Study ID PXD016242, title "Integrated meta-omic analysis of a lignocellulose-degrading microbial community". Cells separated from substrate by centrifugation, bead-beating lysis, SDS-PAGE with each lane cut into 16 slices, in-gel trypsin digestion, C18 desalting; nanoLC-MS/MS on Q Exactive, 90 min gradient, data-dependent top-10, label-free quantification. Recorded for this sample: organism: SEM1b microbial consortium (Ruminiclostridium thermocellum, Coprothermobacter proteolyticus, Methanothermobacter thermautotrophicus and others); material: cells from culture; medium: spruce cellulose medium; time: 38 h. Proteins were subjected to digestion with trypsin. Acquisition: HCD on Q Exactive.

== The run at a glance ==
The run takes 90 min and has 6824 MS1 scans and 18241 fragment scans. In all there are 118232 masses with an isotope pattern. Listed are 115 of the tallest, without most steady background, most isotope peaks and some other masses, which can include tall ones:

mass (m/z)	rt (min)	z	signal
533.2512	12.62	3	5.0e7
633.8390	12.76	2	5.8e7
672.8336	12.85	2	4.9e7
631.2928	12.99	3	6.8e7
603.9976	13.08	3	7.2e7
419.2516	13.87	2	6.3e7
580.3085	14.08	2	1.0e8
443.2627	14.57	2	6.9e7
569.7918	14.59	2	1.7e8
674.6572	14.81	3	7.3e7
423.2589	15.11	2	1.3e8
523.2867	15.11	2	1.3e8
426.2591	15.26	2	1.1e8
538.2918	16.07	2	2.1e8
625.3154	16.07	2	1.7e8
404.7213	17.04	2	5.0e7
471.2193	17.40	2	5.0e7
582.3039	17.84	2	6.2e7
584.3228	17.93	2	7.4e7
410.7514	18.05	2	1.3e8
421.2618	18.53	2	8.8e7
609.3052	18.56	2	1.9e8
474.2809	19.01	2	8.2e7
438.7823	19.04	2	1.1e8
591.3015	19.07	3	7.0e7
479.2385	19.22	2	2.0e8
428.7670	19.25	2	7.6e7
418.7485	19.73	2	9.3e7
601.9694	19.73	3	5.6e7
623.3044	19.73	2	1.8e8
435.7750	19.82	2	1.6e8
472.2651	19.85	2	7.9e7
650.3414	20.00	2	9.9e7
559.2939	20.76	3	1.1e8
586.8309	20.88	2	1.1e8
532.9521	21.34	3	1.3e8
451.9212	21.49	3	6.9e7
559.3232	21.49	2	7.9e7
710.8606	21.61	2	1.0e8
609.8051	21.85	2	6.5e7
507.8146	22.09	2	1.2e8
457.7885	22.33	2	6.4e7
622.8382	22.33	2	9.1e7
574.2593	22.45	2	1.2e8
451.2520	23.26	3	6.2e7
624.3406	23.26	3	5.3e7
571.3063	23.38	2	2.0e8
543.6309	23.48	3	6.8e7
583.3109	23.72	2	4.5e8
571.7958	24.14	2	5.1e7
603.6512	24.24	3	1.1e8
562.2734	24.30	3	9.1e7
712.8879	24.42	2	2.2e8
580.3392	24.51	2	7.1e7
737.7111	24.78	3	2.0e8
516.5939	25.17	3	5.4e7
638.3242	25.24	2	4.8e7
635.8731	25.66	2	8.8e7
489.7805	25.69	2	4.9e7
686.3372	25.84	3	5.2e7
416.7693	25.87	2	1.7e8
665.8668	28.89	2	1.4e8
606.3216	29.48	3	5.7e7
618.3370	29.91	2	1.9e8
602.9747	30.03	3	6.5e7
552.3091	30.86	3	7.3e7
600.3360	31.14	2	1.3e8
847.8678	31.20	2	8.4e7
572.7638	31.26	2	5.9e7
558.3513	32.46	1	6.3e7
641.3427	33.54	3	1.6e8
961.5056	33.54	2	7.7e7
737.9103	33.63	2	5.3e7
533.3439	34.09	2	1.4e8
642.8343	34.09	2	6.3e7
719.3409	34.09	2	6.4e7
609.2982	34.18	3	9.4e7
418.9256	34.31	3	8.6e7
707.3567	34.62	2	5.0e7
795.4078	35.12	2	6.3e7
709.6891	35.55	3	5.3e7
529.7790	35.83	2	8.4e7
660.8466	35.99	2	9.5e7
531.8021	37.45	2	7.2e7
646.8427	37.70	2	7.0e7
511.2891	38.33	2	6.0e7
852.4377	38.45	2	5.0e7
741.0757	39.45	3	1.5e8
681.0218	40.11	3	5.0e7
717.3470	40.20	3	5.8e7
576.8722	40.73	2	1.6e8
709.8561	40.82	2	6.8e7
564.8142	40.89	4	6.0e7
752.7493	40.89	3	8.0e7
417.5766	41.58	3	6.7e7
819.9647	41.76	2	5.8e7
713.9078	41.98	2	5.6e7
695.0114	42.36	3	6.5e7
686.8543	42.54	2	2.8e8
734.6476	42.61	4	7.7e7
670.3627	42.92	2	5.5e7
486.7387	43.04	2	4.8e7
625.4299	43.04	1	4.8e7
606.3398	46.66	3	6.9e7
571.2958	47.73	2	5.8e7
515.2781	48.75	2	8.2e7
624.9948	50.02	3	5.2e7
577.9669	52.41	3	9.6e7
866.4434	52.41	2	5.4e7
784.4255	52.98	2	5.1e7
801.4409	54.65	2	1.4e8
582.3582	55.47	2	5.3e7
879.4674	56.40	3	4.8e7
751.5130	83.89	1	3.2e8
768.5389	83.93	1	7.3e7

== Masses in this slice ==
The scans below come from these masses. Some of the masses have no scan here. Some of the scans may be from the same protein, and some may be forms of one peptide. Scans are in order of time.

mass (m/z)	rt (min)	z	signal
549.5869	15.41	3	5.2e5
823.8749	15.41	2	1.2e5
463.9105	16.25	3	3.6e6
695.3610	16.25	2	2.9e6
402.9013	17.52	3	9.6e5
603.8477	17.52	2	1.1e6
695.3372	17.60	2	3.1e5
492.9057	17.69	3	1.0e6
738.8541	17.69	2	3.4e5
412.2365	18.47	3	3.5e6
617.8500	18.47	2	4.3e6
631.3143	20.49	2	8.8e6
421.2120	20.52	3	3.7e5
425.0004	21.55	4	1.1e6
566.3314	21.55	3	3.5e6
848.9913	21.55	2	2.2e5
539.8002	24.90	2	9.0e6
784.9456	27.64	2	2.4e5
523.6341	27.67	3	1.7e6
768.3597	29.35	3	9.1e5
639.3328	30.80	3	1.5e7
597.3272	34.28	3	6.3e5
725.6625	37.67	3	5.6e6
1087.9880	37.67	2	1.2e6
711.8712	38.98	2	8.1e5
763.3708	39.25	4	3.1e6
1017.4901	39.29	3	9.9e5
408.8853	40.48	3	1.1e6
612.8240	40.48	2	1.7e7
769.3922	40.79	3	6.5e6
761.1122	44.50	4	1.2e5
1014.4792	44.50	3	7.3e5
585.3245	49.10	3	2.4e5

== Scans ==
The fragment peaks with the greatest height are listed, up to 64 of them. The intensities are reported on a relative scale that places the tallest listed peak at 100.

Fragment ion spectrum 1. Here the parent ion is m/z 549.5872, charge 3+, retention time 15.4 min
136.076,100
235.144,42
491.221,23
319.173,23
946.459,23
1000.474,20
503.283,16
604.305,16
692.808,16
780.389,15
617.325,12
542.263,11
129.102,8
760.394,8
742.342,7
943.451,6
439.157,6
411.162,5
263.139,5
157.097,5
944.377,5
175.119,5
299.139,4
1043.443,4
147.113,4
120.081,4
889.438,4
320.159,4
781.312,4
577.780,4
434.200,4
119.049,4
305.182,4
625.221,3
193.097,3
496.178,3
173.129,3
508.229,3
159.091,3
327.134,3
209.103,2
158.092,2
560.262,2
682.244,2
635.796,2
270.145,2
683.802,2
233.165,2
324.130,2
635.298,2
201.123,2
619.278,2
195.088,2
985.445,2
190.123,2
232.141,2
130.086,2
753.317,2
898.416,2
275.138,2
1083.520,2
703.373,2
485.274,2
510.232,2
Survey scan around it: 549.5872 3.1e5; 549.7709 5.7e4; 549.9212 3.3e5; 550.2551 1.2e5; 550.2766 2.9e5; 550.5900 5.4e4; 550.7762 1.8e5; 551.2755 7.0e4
Matched peaks: y1 (175.119), y2 (232.141), y3 (319.173), y4 (434.200), y5 (491.221), y6 (604.305), y7 (703.373), y8 (760.394), y9 (889.438), y10 (946.459), y11 (1083.520), y11(2+) (542.263), y12(2+) (577.780), y13(2+) (635.298), y14(2+) (692.808), y15(2+) (742.342), b2 (263.139), b9 (944.377), b10 (1043.443), y1-17 (158.092), y14-18(2+) (683.802), a2 (235.144), int(GV-28) (129.102), int(GV) (157.097), int(HG) (195.088), int(AH) (209.103), int(DAH) (324.130), int(DDAH) (439.157), imm. Y (136.076), y13(2+) 13C (635.796)
Likeliest peptide: YVDDAHGEGVLGDSGR (0.99)

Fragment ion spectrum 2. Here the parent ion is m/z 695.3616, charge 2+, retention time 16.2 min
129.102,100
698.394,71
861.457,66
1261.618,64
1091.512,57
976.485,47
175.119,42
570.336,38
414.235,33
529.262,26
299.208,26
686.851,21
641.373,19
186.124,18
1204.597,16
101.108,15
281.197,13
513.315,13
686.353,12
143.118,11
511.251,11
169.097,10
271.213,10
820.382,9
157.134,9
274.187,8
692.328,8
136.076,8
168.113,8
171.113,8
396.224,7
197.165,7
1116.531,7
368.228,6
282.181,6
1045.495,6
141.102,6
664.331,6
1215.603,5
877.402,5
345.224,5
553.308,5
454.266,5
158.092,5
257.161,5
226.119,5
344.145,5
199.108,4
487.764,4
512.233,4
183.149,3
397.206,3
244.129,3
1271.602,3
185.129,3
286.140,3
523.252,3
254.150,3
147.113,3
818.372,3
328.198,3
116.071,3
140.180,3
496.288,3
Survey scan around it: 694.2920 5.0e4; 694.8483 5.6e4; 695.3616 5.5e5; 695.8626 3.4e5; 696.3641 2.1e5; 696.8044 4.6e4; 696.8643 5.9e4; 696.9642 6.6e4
Matched peaks: y1 (175.119), y2 (274.187), y3 (345.224), y5 (513.315), y6 (570.336), y7 (641.373), y8 (698.394), y9 (861.457), y10 (976.485), y11 (1091.512), y12 (1204.597), y13 (1261.618), b2 (186.124), b3 (299.208), b4 (414.235), b5 (529.262), b6 (692.328), b8 (820.382), b9 (877.402), b11 (1045.495), b11(2+) (523.252), b12 (1116.531), b13 (1215.603), y1-17 (158.092), y2-17 (257.161), y3-17 (328.198), y5-17 (496.288), y6-17 (553.308), b2-18 (168.113), b2-17 (169.097), b3-18 (281.197), b3-17 (282.181), b4-18 (396.224), b4-17 (397.206), b5-18 (511.251), b5-17 (512.233), a1 (101.108), a3 (271.213), a6 (664.331), precursor-18(2+) (686.353), precursor-17(2+) (686.851), int(GI-28) (143.118), int(GI) (171.113), int(AGP) (226.119), int(GID) (286.140), int(IDD) (344.145), imm. Y (136.076)
Likeliest peptide: KGIDDYGAGPAAVR (0.99)

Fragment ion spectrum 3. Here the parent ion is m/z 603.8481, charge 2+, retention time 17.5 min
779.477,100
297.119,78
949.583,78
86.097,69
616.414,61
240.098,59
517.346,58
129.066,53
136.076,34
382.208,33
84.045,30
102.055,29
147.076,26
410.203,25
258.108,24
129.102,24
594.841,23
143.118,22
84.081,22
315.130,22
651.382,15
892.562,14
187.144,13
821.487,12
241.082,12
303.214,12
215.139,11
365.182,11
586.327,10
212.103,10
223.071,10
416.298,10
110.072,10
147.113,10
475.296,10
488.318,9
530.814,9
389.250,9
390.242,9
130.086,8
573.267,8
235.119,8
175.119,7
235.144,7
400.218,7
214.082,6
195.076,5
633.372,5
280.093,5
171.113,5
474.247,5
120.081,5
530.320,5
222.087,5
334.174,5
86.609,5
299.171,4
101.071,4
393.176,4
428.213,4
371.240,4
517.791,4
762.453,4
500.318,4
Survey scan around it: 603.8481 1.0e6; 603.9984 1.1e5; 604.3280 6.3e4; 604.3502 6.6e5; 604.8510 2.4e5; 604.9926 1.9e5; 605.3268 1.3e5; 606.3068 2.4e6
Matched peaks: y1 (147.113), y2 (303.214), y3 (416.298), y4 (517.346), y5 (616.414), y6 (779.477), y6(2+) (390.242), y7 (892.562), y8 (949.583), y8(2+) (475.296), b2 (258.108), b3 (315.130), b4 (428.213), y1-18 (129.102), y1-17 (130.086), y4-17 (500.318), y6-17 (762.453), y9-18(2+) (530.320), y9-17(2+) (530.814), b2-18 (240.098), b2-17 (241.082), b3-18 (297.119), b4-18 (410.203), b5-18 (573.267), a1 (102.055), a4 (400.218), precursor-18(2+) (594.841), int(GL-28) (143.118), int(GL) (171.113), int(TI-28) (187.144), int(TI) (215.139), int(QGL) (299.171), int(GLY) (334.174), int(TIR) (371.240), imm. E-18 (84.045), imm. K-17 (84.081), imm. L/I (86.097), imm. Q (101.071), imm. Y (136.076)
Likeliest peptide: EQGLYVTIRK (0.99)

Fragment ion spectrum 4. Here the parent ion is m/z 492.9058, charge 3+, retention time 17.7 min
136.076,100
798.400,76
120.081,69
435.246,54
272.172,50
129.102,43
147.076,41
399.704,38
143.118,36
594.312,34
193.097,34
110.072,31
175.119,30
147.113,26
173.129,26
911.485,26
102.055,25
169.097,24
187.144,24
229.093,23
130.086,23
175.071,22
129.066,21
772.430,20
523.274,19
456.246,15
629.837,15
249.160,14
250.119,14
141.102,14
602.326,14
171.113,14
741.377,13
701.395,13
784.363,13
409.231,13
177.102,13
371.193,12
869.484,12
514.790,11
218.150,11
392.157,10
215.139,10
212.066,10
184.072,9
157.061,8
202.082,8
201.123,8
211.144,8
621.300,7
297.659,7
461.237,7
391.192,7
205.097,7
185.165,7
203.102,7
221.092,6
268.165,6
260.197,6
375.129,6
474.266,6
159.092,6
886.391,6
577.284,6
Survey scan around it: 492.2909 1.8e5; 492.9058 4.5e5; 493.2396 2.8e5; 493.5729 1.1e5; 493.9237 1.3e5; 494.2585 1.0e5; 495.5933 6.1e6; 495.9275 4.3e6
Matched peaks: y1 (175.119), y2 (272.172), y3 (409.231), y4 (523.274), y5 (594.312), y5(2+) (297.659), y6 (741.377), y6(2+) (371.193), y7 (798.400), y7(2+) (399.704), y8 (911.485), y8(2+) (456.246), b2 (175.071), y5-17 (577.284), y7-17(2+) (391.192), b2-18 (157.061), a2 (147.076), int(LG-28) (143.118), int(LG) (171.113), int(GF-28) (177.102), int(SN-18) (184.072), int(SN) (202.082), int(GF) (205.097), int(NN) (229.093), int(NNY) (392.157), imm. H (110.072), imm. F (120.081), imm. Y (136.076)
Likeliest peptide: SSNNYLGFANHPR (0.99)

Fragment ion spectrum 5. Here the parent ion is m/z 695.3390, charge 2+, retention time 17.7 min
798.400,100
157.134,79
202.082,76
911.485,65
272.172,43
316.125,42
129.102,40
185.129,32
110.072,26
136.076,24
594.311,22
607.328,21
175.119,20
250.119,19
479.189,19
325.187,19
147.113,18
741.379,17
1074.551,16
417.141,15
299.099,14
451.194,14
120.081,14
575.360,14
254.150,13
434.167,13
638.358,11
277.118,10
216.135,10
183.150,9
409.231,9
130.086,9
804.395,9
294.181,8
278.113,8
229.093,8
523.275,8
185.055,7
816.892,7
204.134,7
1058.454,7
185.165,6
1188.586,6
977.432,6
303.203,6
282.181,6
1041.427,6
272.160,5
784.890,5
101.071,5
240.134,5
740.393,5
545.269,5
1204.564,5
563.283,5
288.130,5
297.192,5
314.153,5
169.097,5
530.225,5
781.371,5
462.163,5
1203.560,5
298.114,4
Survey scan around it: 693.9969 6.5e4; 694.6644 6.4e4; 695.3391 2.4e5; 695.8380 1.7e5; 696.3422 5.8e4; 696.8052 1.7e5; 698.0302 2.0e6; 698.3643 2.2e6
Against scan 4, this peptide measures about 87.03 Da lighter. The peaks in common include scan 4's y1, y2, y3, y4, y5, y6, y7 and y8.
Matched peaks: y1 (175.119), y2 (272.172), y3 (409.231), y4 (523.275), y5 (594.311), y6 (741.379), y7 (798.400), y8 (911.485), y9 (1074.551), y10 (1188.586), b2 (202.082), b3 (316.125), b4 (479.189), y7-17 (781.371), b2-17 (185.055), b3-18 (298.114), b3-17 (299.099), b4-17 (462.163), a3 (288.130), a4 (451.194), int(NN) (229.093), int(NY-28) (250.119), int(NY) (278.113), imm. H (110.072), imm. F (120.081), imm. Y (136.076)
Likeliest peptide: SNNYLGFANHPR (0.99)

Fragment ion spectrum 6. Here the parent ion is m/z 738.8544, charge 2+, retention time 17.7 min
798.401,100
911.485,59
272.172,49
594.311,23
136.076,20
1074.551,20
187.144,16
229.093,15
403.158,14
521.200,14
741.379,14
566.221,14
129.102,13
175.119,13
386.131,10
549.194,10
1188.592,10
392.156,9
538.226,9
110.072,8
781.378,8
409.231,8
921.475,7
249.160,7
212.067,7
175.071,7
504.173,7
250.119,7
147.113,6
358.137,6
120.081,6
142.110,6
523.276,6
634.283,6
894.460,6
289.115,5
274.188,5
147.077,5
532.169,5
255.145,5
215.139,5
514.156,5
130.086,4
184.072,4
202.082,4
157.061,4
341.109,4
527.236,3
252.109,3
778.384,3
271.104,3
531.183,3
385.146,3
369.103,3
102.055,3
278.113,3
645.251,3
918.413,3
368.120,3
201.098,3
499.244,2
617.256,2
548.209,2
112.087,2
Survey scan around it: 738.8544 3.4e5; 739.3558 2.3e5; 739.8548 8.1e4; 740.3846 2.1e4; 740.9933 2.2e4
Same neutral mass as scan 4, in a different charge state and at about the same time. The peaks in common include that scan's y1, y2, y3, y4, y5, y6, y7 and y8.
Matched peaks: y1 (175.119), y2 (272.172), y3 (409.231), y4 (523.276), y5 (594.311), y6 (741.379), y7 (798.401), y8 (911.485), y9 (1074.551), y10 (1188.592), b2 (175.071), b3 (289.115), b4 (403.158), b5 (566.221), y2-17 (255.145), y7-17 (781.378), y8-17 (894.460), b2-18 (157.061), b3-18 (271.104), b4-18 (385.146), b4-17 (386.131), b5-18 (548.209), b5-17 (549.194), a2 (147.077), a5 (538.226), int(SN-18) (184.072), int(NN-28) (201.098), int(SN) (202.082), int(NN) (229.093), int(NY-28) (250.119), int(NH) (252.109), int(NY) (278.113), int(NNY) (392.156), imm. H (110.072), imm. R-17 (112.087), imm. F (120.081), imm. Y (136.076)
Likeliest peptide: SSNNYLGFANHPR (0.99)

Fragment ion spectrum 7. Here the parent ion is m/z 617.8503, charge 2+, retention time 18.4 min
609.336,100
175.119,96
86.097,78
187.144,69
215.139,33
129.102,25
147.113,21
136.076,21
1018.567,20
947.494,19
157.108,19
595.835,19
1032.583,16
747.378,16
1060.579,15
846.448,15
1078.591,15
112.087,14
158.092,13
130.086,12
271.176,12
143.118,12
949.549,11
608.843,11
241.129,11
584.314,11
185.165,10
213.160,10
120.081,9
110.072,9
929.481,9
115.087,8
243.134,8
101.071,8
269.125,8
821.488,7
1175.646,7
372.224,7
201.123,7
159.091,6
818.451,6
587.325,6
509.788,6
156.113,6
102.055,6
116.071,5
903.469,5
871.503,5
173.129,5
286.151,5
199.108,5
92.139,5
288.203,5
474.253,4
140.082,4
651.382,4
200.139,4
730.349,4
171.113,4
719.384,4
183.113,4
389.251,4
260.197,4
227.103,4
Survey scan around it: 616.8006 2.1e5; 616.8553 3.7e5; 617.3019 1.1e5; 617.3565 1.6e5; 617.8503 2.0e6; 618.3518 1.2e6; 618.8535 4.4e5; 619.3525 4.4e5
Matched peaks: y1 (175.119), y2 (288.203), y3 (389.251), y5 (651.382), y7 (821.488), y8 (949.549), y9 (1078.591), b2 (286.151), b5 (584.314), b6 (747.378), b7 (846.448), b8 (947.494), b8(2+) (474.253), b9 (1060.579), y1-18 (157.108), y1-17 (158.092), y2-17 (271.176), y3-17 (372.224), b2-17 (269.125), b6-17 (730.349), b8-18 (929.481), a6 (719.384), a7 (818.451), a9 (1032.583), precursor-18(2+) (608.843), precursor-17(2+) (609.336), int(GL-28) (143.118), int(GL) (171.113), int(VT-28) (173.129), int(VT-18) (183.113), int(TI-28) (187.144), int(VT) (201.123), int(TI) (215.139), imm. L/I (86.097), imm. Q (101.071), imm. E (102.055), imm. R-17 (112.087), imm. Y (136.076)
Likeliest peptide: REQGLYVTIR (0.99)

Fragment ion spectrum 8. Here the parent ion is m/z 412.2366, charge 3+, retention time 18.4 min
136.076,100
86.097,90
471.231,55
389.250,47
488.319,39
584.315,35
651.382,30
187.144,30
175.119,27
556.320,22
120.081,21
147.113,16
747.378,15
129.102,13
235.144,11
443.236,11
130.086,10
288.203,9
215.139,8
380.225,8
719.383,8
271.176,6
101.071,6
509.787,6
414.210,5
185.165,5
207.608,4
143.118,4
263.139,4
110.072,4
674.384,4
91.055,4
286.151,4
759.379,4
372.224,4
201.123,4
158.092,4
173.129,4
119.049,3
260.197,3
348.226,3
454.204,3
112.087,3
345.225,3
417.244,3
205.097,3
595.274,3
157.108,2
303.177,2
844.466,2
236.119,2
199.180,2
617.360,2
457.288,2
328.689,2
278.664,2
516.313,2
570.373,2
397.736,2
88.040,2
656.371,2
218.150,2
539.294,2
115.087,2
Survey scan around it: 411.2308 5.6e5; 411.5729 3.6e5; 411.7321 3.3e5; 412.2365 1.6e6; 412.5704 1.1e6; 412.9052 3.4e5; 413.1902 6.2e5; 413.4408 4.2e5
Same neutral mass as scan 7, at another charge and at about the same time. Recurring here: that scan's b2, b5, b6, y1, y2, y3 and y5.
Matched peaks: y1 (175.119), y2 (288.203), y3 (389.250), y4 (488.319), y5 (651.382), b2 (286.151), b3 (414.210), b3(2+) (207.608), b4 (471.231), b4(2+) (236.119), b5 (584.315), b6 (747.378), y1-18 (157.108), y1-17 (158.092), y2-17 (271.176), y3-17 (372.224), b4-17 (454.204), a4 (443.236), a5 (556.320), a6 (719.383), int(VT-28) (173.129), int(TI-28) (187.144), int(VT) (201.123), int(TI) (215.139), int(YV-28) (235.144), int(YV) (263.139), imm. L/I (86.097), imm. Q (101.071), imm. R-17 (112.087), imm. Y (136.076)
Likeliest peptide: REQGLYVTIR (0.99)

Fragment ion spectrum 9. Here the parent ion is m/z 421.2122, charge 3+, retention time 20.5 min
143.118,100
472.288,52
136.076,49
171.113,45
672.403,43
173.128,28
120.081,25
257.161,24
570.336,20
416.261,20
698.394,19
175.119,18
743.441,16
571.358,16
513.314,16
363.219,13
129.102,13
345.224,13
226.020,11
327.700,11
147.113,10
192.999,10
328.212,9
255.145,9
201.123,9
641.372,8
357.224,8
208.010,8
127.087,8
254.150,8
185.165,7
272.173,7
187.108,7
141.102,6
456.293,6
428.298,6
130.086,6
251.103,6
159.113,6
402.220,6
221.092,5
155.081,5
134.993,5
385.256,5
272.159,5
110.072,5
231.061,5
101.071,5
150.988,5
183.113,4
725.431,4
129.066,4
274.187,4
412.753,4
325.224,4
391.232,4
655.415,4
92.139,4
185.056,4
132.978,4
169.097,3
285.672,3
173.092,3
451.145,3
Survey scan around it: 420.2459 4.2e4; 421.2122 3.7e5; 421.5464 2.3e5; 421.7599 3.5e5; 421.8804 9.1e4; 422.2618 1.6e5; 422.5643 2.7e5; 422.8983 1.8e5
Compared with scan 2, this peptide measures about 128.09 Da lighter. Recurring here: scan 2's y1, y2, y3, y5, y6, y7 and y8. Moved by the same mass: scan 2's b3 to 171.113 (b2 here).
Matched peaks: y1 (175.119), y2 (274.187), y3 (345.224), y4 (416.261), y5 (513.314), y5(2+) (257.161), y6 (570.336), y6(2+) (285.672), y7 (641.372), y8 (698.394), b2 (171.113), a2 (143.118), int(GA-28) (101.071), int(GP-28) (127.087), int(GA) (129.066), int(PA-28) (141.102), int(GP) (155.081), int(PA) (169.097), int(YG) (221.092), int(DD) (231.061), int(DDYG) (451.145), imm. Y (136.076)
Likeliest peptide: GIDDYGAGPAAVR (0.99)
Another precursor seems to contribute: VATVSLPR [z=2] - b3 (272.159), y2 (272.173), y3 (385.256), y4 (472.288), y5 (571.358), y6 (672.403), y7 (743.441)

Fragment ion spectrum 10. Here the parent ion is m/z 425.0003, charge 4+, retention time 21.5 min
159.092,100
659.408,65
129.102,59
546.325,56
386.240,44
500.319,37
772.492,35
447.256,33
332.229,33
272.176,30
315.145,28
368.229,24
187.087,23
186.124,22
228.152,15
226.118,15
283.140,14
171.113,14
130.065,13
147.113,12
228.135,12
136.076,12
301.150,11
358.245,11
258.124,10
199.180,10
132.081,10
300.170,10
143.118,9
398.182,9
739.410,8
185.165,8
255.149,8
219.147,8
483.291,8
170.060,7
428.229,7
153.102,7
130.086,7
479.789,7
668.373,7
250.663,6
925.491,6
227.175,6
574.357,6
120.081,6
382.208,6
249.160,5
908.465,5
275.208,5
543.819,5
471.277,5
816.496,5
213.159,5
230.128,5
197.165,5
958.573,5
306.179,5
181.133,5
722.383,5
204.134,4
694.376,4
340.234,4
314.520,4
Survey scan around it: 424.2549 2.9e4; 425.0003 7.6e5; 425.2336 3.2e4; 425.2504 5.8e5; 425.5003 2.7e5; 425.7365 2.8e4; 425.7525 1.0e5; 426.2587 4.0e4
Matched peaks: y1 (147.113), y2 (275.208), y3 (332.229), y4 (447.256), y5 (546.325), y6 (659.408), y7 (772.492), y8 (958.573), y8(2+) (479.789), y10(2+) (543.819), b4 (386.240), b5 (483.291), b6(2+) (306.179), b7 (668.373), b8 (739.410), b9 (925.491), y1-18 (129.102), y1-17 (130.086), y8-17(2+) (471.277), b4-18 (368.229), b8-17 (722.383), b9-17 (908.465), a4 (358.245), int(IG-28) (143.118), int(IG) (171.113), int(IV-28) (185.165), int(GK) (186.124), int(II-28) (199.180), int(IV) (213.159), int(PQ) (226.118), int(II) (227.175), int(AW-28) (230.128), int(AW) (258.124), int(WI-28) (272.176), int(PQG) (283.140), int(WI) (300.170), int(DGK) (301.150), int(GAW) (315.145), int(GAWI) (428.229), imm. W (159.092)
Likeliest peptide: KIGSPQGAWIIVDGKK (0.99)

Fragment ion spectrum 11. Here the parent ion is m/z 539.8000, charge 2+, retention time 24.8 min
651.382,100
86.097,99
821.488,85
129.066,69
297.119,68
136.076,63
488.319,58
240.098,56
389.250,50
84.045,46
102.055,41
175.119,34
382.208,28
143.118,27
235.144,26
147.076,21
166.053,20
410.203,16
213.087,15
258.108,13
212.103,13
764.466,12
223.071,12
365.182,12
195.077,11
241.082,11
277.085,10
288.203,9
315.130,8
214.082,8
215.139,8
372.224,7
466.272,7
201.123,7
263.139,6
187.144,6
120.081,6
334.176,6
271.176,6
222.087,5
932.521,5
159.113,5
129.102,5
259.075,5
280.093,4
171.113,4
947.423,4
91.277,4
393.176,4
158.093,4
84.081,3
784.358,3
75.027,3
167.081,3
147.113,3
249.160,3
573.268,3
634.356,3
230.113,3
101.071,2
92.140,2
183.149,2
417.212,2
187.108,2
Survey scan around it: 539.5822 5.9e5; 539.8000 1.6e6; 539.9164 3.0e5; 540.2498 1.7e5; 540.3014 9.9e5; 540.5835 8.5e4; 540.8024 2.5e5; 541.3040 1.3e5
Relative to scan 3, the neutral mass is about 128.10 Da lighter. Recurring here: scan 3's b2 and b3. Moved by the same mass: that scan's y2 to 175.119 (y1 here), y3 to 288.203 (y2 here), y4 to 389.250 (y3 here), y5 to 488.319 (y4 here), y6 to 651.382 (y5 here).
Matched peaks: y1 (175.119), y2 (288.203), y3 (389.250), y4 (488.319), y5 (651.382), y6 (764.466), y7 (821.488), b2 (258.108), b3 (315.130), y1-17 (158.093), y2-17 (271.176), y3-17 (372.224), y5-17 (634.356), y8-17 (932.521), y8-18(2+) (466.272), b2-18 (240.098), b2-17 (241.082), b3-18 (297.119), b4-18 (410.203), b5-18 (573.268), a1 (102.055), a2 (230.113), int(GL-28) (143.118), int(GL) (171.113), int(TI-28) (187.144), int(VT) (201.123), int(TI) (215.139), int(YV-28) (235.144), int(YV) (263.139), int(GLY) (334.176), imm. E-18 (84.045), imm. L/I (86.097), imm. Q (101.071), imm. Y (136.076)
Likeliest peptide: EQGLYVTIR (0.99)

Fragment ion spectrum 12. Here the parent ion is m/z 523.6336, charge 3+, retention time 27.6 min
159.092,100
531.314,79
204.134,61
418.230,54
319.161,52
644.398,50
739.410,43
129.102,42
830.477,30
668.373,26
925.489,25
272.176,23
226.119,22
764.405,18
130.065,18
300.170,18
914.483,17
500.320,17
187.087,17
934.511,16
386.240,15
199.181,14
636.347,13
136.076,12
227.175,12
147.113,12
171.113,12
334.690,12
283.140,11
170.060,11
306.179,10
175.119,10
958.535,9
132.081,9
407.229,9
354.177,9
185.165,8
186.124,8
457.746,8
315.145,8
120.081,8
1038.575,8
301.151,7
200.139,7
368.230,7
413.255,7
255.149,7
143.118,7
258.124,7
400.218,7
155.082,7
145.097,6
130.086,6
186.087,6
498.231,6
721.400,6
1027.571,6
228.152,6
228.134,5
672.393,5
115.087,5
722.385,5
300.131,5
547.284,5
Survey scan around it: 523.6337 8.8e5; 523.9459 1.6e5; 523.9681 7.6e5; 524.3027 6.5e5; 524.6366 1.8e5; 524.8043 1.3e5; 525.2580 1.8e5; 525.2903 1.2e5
Compared with scan 10, the neutral mass is about 128.09 Da lighter. Shared peaks include that scan's b4, b6(2+), b7, b8, b9 and y1. Moved by the same mass: scan 10's y3 to 204.134 (y2 here), y4 to 319.161 (y3 here), y5 to 418.230 (y4 here), y6 to 531.314 (y5 here), y7 to 644.398 (y6 here).
Matched peaks: y1 (147.113), y2 (204.134), y3 (319.161), y4 (418.230), y5 (531.314), y6 (644.398), y7 (830.477), y9 (958.535), b4 (386.240), b6(2+) (306.179), b7 (668.373), b7(2+) (334.690), b8 (739.410), b9 (925.489), b10 (1038.575), y1-18 (129.102), y1-17 (130.086), y2-18 (186.124), y3-18 (301.151), y4-18 (400.218), y7-17(2+) (407.229), b4-18 (368.230), b8-18 (721.400), b8-17 (722.385), int(IG-28) (143.118), int(IG) (171.113), int(QG) (186.087), int(II-28) (199.181), int(PQ) (226.119), int(II) (227.175), int(AW) (258.124), int(WI-28) (272.176), int(PQG) (283.140), int(WI) (300.170), int(GAW) (315.145), int(PQGA) (354.177), int(WII) (413.255), imm. W (159.092)
Likeliest peptide: KIGSPQGAWIIVDGK (0.99)

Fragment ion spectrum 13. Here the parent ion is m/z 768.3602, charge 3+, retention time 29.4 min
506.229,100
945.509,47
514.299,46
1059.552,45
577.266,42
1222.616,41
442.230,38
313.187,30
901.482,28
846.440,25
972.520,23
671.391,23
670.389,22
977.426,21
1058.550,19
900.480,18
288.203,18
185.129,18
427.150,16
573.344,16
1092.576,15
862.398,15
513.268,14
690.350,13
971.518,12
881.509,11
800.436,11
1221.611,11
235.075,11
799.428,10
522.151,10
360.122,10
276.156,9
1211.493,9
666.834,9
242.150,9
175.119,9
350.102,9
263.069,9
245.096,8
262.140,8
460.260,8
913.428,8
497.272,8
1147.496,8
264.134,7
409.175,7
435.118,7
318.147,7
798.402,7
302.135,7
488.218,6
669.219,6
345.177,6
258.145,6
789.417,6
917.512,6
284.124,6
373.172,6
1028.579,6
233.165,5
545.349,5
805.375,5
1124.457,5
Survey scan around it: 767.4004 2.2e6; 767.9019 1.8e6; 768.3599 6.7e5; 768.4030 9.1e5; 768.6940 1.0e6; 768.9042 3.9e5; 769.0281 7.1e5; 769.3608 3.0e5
Matched peaks: y2 (262.140), y3 (409.175), y4 (506.229), y5 (577.266), y6 (690.350), y7 (805.375), y8 (862.398), y9 (977.426), y3-64 (345.177), y4-64 (442.230), y4-18 (488.218), y5-64 (513.268), y8-64 (798.402), y9-64 (913.428), b10-17 (1059.552), int(PM(ox)D) (360.122), int(TDGV) (373.172)
Likeliest peptide: KAMIITDGVFSM(diox)DGDIAPM(ox)DK (0.40)

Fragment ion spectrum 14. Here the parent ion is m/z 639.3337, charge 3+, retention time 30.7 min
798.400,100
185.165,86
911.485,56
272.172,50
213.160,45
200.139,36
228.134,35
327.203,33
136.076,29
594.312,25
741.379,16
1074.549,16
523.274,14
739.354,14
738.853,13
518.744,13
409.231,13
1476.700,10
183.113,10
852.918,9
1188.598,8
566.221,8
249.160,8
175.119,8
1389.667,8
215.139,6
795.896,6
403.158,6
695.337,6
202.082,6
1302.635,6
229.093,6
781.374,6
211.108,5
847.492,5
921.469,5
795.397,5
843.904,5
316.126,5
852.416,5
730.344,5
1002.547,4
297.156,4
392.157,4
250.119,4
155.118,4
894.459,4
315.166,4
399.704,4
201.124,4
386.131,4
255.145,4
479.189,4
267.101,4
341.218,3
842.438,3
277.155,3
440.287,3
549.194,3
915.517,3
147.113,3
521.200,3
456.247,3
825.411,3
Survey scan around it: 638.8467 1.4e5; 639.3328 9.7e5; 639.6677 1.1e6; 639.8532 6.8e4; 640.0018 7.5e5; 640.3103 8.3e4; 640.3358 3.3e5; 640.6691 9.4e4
Relative to scan 4, this peptide measures about 439.28 Da heavier. Recurring here: scan 4's y3, y4, y5, y6, y7, y7(2+), y8 and y8(2+).
Matched peaks: y1 (175.119), y2 (272.172), y3 (409.231), y4 (523.274), y5 (594.312), y6 (741.379), y7 (798.400), y7(2+) (399.704), y8 (911.485), y8(2+) (456.247), y9 (1074.549), y10 (1188.598), y11 (1302.635), y12 (1389.667), y12(2+) (695.337), y13 (1476.700), y13(2+) (738.853), y14(2+) (795.397), y15(2+) (852.416), b2 (213.160), b3 (327.203), b4 (440.287), b8 (842.438), y2-17 (255.145), y7-17 (781.374), y8-17 (894.459), y13-17(2+) (730.344), y15-17(2+) (843.904), b8-17 (825.411), a2 (185.165), int(LS-18) (183.113), int(LN-28) (200.139), int(LS) (201.124), int(SN) (202.082), int(LN) (228.134), int(NN) (229.093), int(YL-28) (249.160), int(YL) (277.155), int(NLS-18) (297.156), int(NLS) (315.166), int(SNN) (316.126), int(LNL) (341.218), int(NNY) (392.157), int(SSNN) (403.158), int(SNNY) (479.189), imm. Y (136.076), y13(2+) 13C (739.354), y14(2+) 13C (795.896), y15(2+) 13C (852.918)
Likeliest peptide: VLNLSSNNYLGFANHPR (0.75); else VINLSSNNYLGFANHPR (0.20)
These differ only by I and L, which have the same mass.

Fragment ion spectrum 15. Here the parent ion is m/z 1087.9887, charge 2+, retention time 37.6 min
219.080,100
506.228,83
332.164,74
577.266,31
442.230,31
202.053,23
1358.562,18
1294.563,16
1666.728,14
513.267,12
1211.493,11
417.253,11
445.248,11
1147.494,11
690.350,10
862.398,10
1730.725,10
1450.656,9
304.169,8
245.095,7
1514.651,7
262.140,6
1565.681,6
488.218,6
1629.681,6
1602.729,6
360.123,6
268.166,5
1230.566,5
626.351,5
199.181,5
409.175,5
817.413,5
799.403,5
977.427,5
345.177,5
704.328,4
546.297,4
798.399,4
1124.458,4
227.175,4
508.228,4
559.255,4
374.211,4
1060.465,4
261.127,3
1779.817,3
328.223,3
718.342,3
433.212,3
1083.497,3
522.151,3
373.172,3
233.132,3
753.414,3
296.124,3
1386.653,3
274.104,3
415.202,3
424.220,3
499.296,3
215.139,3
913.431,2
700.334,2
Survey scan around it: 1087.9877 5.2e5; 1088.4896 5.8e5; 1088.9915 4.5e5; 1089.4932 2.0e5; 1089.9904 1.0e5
Matched peaks: y2 (262.140), y10 (1124.458), y11 (1211.493), y12 (1358.562), y14 (1514.651), y15 (1629.681), y16 (1730.725), b2 (219.080), b3 (332.164), b4 (445.248), b5 (546.297), b7 (718.342), b8 (817.413), b3-64 (268.166), b7-18 (700.334), b8-64 (753.414), b8-18 (799.403), a3 (304.169), a4 (417.253), a7 (690.350), int(II-28) (199.181), int(IT) (215.139), int(II) (227.175), int(M(ox)I-28) (233.132), int(M(ox)I) (261.127), int(TDG) (274.104), int(IIT) (328.223), int(TDGV) (373.172), int(M(ox)II) (374.211)
Likeliest peptide: AM(ox)IITDGVFSM(diox)DGDIAPMDK (0.60); else AM(ox)IITDGVFSMDGDIAPM(diox)DK (0.30)
Too few site-determining ions to place the modification firmly.

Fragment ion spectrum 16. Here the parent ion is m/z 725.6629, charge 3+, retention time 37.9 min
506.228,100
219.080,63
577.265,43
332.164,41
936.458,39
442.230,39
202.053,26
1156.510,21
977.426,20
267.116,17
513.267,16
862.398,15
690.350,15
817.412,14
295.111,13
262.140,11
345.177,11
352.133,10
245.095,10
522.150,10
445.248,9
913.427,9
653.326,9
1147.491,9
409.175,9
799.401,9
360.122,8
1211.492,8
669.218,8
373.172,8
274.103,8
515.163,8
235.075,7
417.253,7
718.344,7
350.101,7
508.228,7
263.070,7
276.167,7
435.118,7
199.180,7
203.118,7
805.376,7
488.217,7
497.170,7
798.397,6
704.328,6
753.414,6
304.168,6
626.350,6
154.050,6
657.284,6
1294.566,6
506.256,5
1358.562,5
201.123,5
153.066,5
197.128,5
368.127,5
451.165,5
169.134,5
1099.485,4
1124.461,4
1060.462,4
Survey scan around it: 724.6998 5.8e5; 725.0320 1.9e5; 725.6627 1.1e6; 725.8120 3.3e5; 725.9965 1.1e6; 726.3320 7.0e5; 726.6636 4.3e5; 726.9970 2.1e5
Matched peaks: y2 (262.140), y3 (409.175), y4 (506.228), y5 (577.265), y6 (690.350), y7 (805.376), y8 (862.398), y9 (977.426), y3-64 (345.177), y4-64 (442.230), y4-18 (488.217), y5-64 (513.267), y6-64 (626.350), y8-64 (798.397), y9-64 (913.427), precursor-64(3+) (704.328), int(TDG) (274.103), int(GVF) (304.168), int(PM(ox)D) (360.122), int(TDGV) (373.172)
Likeliest peptide: AMIITDGVFSM(diox)DGDIAPM(ox)DK (0.35)

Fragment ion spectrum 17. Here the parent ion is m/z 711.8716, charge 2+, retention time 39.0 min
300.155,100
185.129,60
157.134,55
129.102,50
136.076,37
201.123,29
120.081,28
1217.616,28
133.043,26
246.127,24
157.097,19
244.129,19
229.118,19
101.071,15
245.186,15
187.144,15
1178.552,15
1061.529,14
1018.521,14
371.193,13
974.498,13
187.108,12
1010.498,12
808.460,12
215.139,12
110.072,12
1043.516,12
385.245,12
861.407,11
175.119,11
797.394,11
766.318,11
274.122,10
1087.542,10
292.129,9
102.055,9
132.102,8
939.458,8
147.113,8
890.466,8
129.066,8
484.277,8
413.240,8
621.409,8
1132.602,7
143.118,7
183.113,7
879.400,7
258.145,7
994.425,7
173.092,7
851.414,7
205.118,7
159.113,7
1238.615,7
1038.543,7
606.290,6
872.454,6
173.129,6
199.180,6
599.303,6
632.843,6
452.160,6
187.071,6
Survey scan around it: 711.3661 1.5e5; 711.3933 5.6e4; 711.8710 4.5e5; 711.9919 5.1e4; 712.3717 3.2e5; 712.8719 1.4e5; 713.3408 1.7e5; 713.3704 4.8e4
Matched peaks: y1 (132.102), y2 (245.186), y7 (939.458), y8 (1010.498), y10 (1238.615), b2 (185.129), b3 (300.155), b4 (413.240), b5 (484.277), b6 (599.303), b8 (890.466), b9 (1018.521), b10 (1178.552), b8-18 (872.454), a2 (157.134), a4 (385.245), int(ADLA) (371.193), int(YQC(cam)) (452.160), imm. Q (101.071), imm. C(cam) (133.043), imm. Y (136.076)
Likeliest peptide: LADLADKYQC(cam)IL (0.99)

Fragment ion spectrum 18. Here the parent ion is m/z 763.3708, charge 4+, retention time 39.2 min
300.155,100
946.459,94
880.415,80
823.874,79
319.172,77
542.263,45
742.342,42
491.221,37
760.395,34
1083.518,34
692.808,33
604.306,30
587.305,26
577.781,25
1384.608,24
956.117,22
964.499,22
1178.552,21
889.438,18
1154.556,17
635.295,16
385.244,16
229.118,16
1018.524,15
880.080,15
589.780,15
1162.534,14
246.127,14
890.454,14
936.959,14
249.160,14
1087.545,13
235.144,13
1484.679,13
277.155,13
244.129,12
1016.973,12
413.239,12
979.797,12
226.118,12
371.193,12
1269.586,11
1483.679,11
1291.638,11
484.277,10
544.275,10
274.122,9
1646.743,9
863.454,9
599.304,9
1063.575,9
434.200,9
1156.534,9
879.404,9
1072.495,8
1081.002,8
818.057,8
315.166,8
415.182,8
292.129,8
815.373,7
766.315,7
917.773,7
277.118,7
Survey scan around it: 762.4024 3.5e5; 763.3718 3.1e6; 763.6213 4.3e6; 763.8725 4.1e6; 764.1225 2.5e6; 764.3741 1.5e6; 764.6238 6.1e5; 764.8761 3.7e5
Against scan 1, this peptide measures about 1403.71 Da heavier. Recurring here: scan 1's y9, y10, y11, y11(2+), y12(2+), y13(2+), y14(2+) and y15(2+).
Matched peaks: y3 (319.172), y4 (434.200), y5 (491.221), y6 (604.306), y8 (760.395), y9 (889.438), y10 (946.459), y11 (1083.518), y11(2+) (542.263), y12 (1154.556), y12(2+) (577.781), y13 (1269.586), y13(2+) (635.295), y14 (1384.608), y14(2+) (692.808), y15 (1483.679), y15(2+) (742.342), y16 (1646.743), y16(2+) (823.874), y17(2+) (880.415), y18(2+) (936.959), y19(2+) (1016.973), y20(2+) (1081.002), y21(2+) (1162.534), y22(3+) (818.057), y24(3+) (880.080), y25(3+) (917.773), y26(3+) (956.117), y27(3+) (979.797), b3 (300.155), b4 (413.239), b5 (484.277), b6 (599.304), b8 (890.454), b9 (1018.524), b10 (1178.552), b10(2+) (589.780), b11 (1291.638), a4 (385.244), int(DL) (229.118), int(DK) (244.129), int(C(cam)I-28) (246.127), int(LY-28) (249.160), int(C(cam)I) (274.122), int(LY) (277.155), int(YQ) (292.129), int(ADK) (315.166), int(ADLA) (371.193), int(DLAD) (415.182), y15 13C (1484.679)
Likeliest peptide: LADLADKYQC(cam)ILYVDDAHGEGVLGDSGR (0.99)

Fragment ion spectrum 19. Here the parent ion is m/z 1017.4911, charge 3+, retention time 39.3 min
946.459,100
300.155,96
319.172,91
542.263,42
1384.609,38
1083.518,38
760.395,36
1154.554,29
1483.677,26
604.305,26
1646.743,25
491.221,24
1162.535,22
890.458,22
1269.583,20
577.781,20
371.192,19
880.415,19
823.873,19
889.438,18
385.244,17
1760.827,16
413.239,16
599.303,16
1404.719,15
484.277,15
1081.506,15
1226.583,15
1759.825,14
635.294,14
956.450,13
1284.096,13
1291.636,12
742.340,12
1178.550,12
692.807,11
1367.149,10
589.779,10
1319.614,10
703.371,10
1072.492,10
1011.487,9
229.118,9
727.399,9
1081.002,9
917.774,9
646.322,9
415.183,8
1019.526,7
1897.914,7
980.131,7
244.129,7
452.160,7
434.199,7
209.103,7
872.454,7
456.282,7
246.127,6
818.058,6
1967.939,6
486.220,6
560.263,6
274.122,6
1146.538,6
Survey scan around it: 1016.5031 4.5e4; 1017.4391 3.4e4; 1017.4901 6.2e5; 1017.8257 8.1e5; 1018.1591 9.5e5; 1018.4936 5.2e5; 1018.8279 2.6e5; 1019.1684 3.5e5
Same neutral mass as scan 18, at another charge and at about the same time. Recurring here: that scan's y15, y15(2+), y16, y16(2+), y17(2+), y20(2+), y21(2+) and y25(3+).
Matched peaks: y3 (319.172), y4 (434.199), y5 (491.221), y6 (604.305), y7 (703.371), y8 (760.395), y9 (889.438), y10 (946.459), y11 (1083.518), y11(2+) (542.263), y12 (1154.554), y12(2+) (577.781), y13 (1269.583), y13(2+) (635.294), y14 (1384.609), y14(2+) (692.807), y15 (1483.677), y15(2+) (742.340), y16 (1646.743), y16(2+) (823.873), y17 (1759.825), y17(2+) (880.415), y20(2+) (1081.002), y21(2+) (1162.535), y22(2+) (1226.583), y23(2+) (1284.096), y24(2+) (1319.614), y25(3+) (917.774), b3 (300.155), b4 (413.239), b5 (484.277), b6 (599.303), b7 (727.399), b8 (890.458), b10 (1178.550), b10(2+) (589.779), b11 (1291.636), b11(2+) (646.322), b12 (1404.719), b17 (1967.939), b19(2+) (1081.506), y25-18(2+) (1367.149), b8-18 (872.454), a4 (385.244), a5 (456.282), precursor-18(3+) (1011.487), int(AH) (209.103), int(DL) (229.118), int(DK) (244.129), int(C(cam)I-28) (246.127), int(C(cam)I) (274.122), int(ADLA) (371.192), int(DLAD) (415.183), int(YQC(cam)) (452.160), y17 13C (1760.827)
Likeliest peptide: LADLADKYQC(cam)ILYVDDAHGEGVLGDSGR (0.99)

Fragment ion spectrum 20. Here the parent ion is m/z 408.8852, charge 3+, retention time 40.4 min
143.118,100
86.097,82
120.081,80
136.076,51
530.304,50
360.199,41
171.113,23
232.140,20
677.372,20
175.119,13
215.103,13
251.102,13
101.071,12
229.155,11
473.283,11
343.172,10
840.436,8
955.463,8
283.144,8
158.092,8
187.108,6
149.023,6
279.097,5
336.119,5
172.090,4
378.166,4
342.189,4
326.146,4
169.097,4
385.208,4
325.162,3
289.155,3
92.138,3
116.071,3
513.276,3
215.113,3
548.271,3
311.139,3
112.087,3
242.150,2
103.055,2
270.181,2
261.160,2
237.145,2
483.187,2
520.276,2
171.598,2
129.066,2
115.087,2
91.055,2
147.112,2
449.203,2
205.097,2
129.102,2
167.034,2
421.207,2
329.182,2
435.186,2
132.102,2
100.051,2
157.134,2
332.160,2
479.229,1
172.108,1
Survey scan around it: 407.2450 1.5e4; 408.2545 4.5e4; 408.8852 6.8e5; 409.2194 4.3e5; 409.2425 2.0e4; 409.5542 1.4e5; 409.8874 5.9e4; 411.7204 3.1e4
Matched peaks: y1 (175.119), y2 (232.140), y3 (360.199), y4 (473.283), y4(2+) (237.145), y5 (530.304), y6 (677.372), y7 (840.436), y8 (955.463), b2 (171.113), b3 (270.181), b4 (385.208), b5 (548.271), y1-17 (158.092), y2-17 (215.113), y3-18 (342.189), y3-17 (343.172), y3-17(2+) (172.090), y5-17 (513.276), a2 (143.118), a5 (520.276), int(VD-28) (187.108), int(FG) (205.097), int(VD) (215.103), int(LQ) (242.150), int(DY-28) (251.102), int(DY) (279.097), int(YF-28) (283.144), int(YF) (311.139), int(VDY) (378.166), int(DYFG) (483.187), imm. L/I (86.097), imm. Q (101.071), imm. R-17 (112.087), imm. F (120.081), imm. Y (136.076)
Likeliest peptide: GIVDYFGLQGR (0.99)

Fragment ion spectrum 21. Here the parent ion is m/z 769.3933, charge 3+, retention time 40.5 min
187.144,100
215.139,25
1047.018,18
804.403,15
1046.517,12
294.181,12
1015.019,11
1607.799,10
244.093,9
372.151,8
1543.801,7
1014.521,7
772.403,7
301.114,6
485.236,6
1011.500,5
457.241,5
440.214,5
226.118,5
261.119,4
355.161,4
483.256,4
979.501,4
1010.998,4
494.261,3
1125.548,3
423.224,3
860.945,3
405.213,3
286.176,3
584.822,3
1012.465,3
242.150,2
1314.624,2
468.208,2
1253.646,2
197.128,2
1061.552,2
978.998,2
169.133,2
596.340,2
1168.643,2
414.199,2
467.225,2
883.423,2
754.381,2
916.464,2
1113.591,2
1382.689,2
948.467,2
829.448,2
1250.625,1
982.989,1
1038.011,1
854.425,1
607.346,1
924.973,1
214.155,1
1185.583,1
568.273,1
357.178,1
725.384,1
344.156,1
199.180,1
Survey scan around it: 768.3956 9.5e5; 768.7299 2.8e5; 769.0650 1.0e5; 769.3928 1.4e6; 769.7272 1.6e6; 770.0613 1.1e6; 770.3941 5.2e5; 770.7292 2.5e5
Matched peaks: y2 (294.181), y3 (423.224), y4 (494.261), y5 (607.346), y6 (754.381), y7 (883.423), y8 (1012.465), y9 (1125.548), y10 (1253.646), y11 (1382.689), y13 (1607.799), y13(2+) (804.403), y14(2+) (860.945), y15(2+) (924.973), y17(2+) (1010.998), y18(2+) (1046.517), b2 (215.139), b3 (286.176), y3-18 (405.213), y8-64 (948.467), y9-64 (1061.552), y13-64 (1543.801), y13-64(2+) (772.403), y15-17(2+) (916.464), y17-64(2+) (978.998), y18-64(2+) (1014.521), y18-17(2+) (1038.011), b2-18 (197.128), b5-18 (440.214), b6-18 (568.273), a2 (187.144), int(QL-28) (214.155), int(PQ) (226.118), int(QL) (242.150), int(DQ) (244.093), int(GDQ) (301.114), int(PQE) (355.161), int(DQL) (357.178), int(AGDQ) (372.151), int(GDQL) (414.199), int(PQEK) (483.256), int(PQEKL) (596.340), int(PQEKLE) (725.384), y17-64(2+) 13C (979.501), y17(2+) 13C (1011.500), y18-64(2+) 13C (1015.019), y18(2+) 13C (1047.018)
Likeliest peptide: TIAGDQLPQEKLEEM(ox)LAEFK (0.99)

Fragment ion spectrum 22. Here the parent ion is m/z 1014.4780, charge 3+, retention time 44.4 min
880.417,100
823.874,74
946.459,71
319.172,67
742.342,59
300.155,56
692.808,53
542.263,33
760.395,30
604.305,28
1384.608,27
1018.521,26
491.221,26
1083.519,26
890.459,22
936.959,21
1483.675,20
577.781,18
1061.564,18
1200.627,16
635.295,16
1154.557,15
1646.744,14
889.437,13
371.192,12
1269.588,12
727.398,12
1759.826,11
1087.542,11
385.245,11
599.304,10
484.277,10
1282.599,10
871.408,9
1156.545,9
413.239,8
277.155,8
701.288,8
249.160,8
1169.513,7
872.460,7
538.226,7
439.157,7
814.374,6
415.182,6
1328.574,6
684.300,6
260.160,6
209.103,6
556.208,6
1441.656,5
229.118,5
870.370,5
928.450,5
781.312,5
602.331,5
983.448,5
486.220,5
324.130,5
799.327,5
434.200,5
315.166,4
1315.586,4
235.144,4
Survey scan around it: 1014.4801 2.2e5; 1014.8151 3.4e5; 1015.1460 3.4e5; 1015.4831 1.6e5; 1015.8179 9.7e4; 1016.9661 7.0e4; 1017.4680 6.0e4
Relative to scan 19, this peptide measures about 9.04 Da lighter. Recurring here: that scan's y14, y14(2+), y15, y15(2+), y16, y16(2+), y17 and y17(2+). Moved by the same mass: that scan's b10 to 1169.513, b11 to 1282.599.
Matched peaks: y3 (319.172), y4 (434.200), y5 (491.221), y6 (604.305), y8 (760.395), y9 (889.437), y10 (946.459), y11 (1083.519), y11(2+) (542.263), y12 (1154.557), y12(2+) (577.781), y13 (1269.588), y13(2+) (635.295), y14 (1384.608), y14(2+) (692.808), y15 (1483.675), y15(2+) (742.342), y16 (1646.744), y16(2+) (823.874), y17 (1759.826), y17(2+) (880.417), y18(2+) (936.959), b3 (300.155), b4 (413.239), b5 (484.277), b6 (599.304), b7 (727.398), b8 (890.459), b9 (1018.521), b10 (1169.513), b11 (1282.599), y10-18 (928.450), y14-17(2+) (684.300), y17-18(2+) (871.408), a4 (385.245), int(AH) (209.103), int(DL) (229.118), int(LY-28) (249.160), int(LY) (277.155), int(ADK) (315.166), int(DAH) (324.130), int(ADLA) (371.192), int(DLAD) (415.182), int(DDAH) (439.157), int(YQC(triox)I) (556.208)
Likeliest peptide: LADLADKYQC(triox)ILYVDDAHGEGVLGDSGR (0.90)

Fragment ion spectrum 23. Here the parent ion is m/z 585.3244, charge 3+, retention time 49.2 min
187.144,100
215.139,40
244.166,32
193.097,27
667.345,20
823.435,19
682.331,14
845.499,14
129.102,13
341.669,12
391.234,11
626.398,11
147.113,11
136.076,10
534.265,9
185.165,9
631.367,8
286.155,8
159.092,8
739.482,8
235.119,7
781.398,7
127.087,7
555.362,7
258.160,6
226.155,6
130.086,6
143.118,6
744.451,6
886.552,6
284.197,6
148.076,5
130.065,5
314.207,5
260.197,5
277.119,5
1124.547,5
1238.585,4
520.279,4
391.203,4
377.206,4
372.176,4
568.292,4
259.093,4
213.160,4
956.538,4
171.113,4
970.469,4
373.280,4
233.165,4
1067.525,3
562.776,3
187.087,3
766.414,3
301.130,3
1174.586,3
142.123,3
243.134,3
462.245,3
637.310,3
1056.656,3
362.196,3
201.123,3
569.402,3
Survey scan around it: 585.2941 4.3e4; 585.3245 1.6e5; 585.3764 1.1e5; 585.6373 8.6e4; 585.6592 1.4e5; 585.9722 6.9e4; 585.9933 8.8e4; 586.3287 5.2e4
Matched peaks: y1 (147.113), y2 (260.197), y3 (373.280), y3(2+) (187.144), y5 (631.367), y6 (744.451), y7 (845.499), b4 (568.292), b5 (682.331), b5(2+) (341.669), b6 (781.398), b6(2+) (391.203), y1-18 (129.102), y1-17 (130.086), y8-17 (956.538), a1 (193.097), int(TL) (215.139), int(PH) (235.119), int(LE) (243.134), int(EE) (259.093), int(LEE) (372.176), int(PHLN) (462.245), imm. Y (136.076)
Likeliest peptide: (cam)-YPHLNVQTLEELLK (0.55); else YPH(cam)LNVQTLEELLK (0.15)
Too few site-determining ions to place the modification firmly.

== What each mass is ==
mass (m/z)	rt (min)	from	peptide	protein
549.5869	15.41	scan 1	YVDDAHGEGVLGDSGR	COPRO5265_1289
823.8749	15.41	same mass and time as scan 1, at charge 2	YVDDAHGEGVLGDSGR	COPRO5265_1289
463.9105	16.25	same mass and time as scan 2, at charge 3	KGIDDYGAGPAAVR	COPRO5265_1289
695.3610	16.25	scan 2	KGIDDYGAGPAAVR	COPRO5265_1289
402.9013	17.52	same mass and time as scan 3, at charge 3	EQGLYVTIRK	COPRO5265_1289
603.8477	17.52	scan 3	EQGLYVTIRK	COPRO5265_1289
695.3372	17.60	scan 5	SNNYLGFANHPR	COPRO5265_1289
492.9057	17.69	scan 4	SSNNYLGFANHPR	COPRO5265_1289
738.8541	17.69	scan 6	SSNNYLGFANHPR	COPRO5265_1289
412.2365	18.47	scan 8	REQGLYVTIR	COPRO5265_1289
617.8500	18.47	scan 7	REQGLYVTIR	COPRO5265_1289
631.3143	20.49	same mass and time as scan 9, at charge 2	GIDDYGAGPAAVR	COPRO5265_1289
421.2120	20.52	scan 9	GIDDYGAGPAAVR	COPRO5265_1289
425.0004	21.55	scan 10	KIGSPQGAWIIVDGKK	COPRO5265_1289
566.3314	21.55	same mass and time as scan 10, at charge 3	KIGSPQGAWIIVDGKK	COPRO5265_1289
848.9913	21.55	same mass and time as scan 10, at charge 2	KIGSPQGAWIIVDGKK	COPRO5265_1289
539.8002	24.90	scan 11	EQGLYVTIR	COPRO5265_1289
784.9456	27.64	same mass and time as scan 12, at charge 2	KIGSPQGAWIIVDGK	COPRO5265_1289
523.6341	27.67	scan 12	KIGSPQGAWIIVDGK	COPRO5265_1289
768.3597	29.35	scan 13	KAMIITDGVFSM(diox)DGDIAPM(ox)DK (only a guess)	COPRO5265_1289, if the peptide is right
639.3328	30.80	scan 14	VLNLSSNNYLGFANHPR (I or L uncertain)	COPRO5265_1289
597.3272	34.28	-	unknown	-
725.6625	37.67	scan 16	AMIITDGVFSM(diox)DGDIAPM(ox)DK (only a guess)	COPRO5265_1289, if the peptide is right
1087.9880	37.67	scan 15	AM(ox)IITDGVFSM(diox)DGDIAPMDK (site uncertain)	COPRO5265_1289
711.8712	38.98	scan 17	LADLADKYQC(cam)IL	COPRO5265_1289
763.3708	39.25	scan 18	LADLADKYQC(cam)ILYVDDAHGEGVLGDSGR	COPRO5265_1289
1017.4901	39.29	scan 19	LADLADKYQC(cam)ILYVDDAHGEGVLGDSGR	COPRO5265_1289
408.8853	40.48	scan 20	GIVDYFGLQGR	COPRO5265_1289
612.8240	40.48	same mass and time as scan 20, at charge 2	GIVDYFGLQGR	COPRO5265_1289
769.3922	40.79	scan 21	TIAGDQLPQEKLEEM(ox)LAEFK	COPRO5265_1289
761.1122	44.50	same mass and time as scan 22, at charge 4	LADLADKYQC(triox)ILYVDDAHGEGVLGDSGR	COPRO5265_1289
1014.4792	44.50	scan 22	LADLADKYQC(triox)ILYVDDAHGEGVLGDSGR	COPRO5265_1289
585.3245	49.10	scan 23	(cam)-YPHLNVQTLEELLK (uncertain)	COPRO5265_1289, if the peptide is right

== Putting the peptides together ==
- Scans 1, 2, 3, 4, 5, 6, 7, 8, 9, 10, 11, 12, 14, 15, 17, 18, 19, 20, 21 and 22: 16 peptides of 8-amino-7-oxononanoate synthase (COPRO5265_1289, B5Y9Z4, Coprothermobacter proteolyticus). These scans cover residues 14-56, 63-96 and 171-229 of its 393 residues. Scans 13, 16 and 23 may belong here too.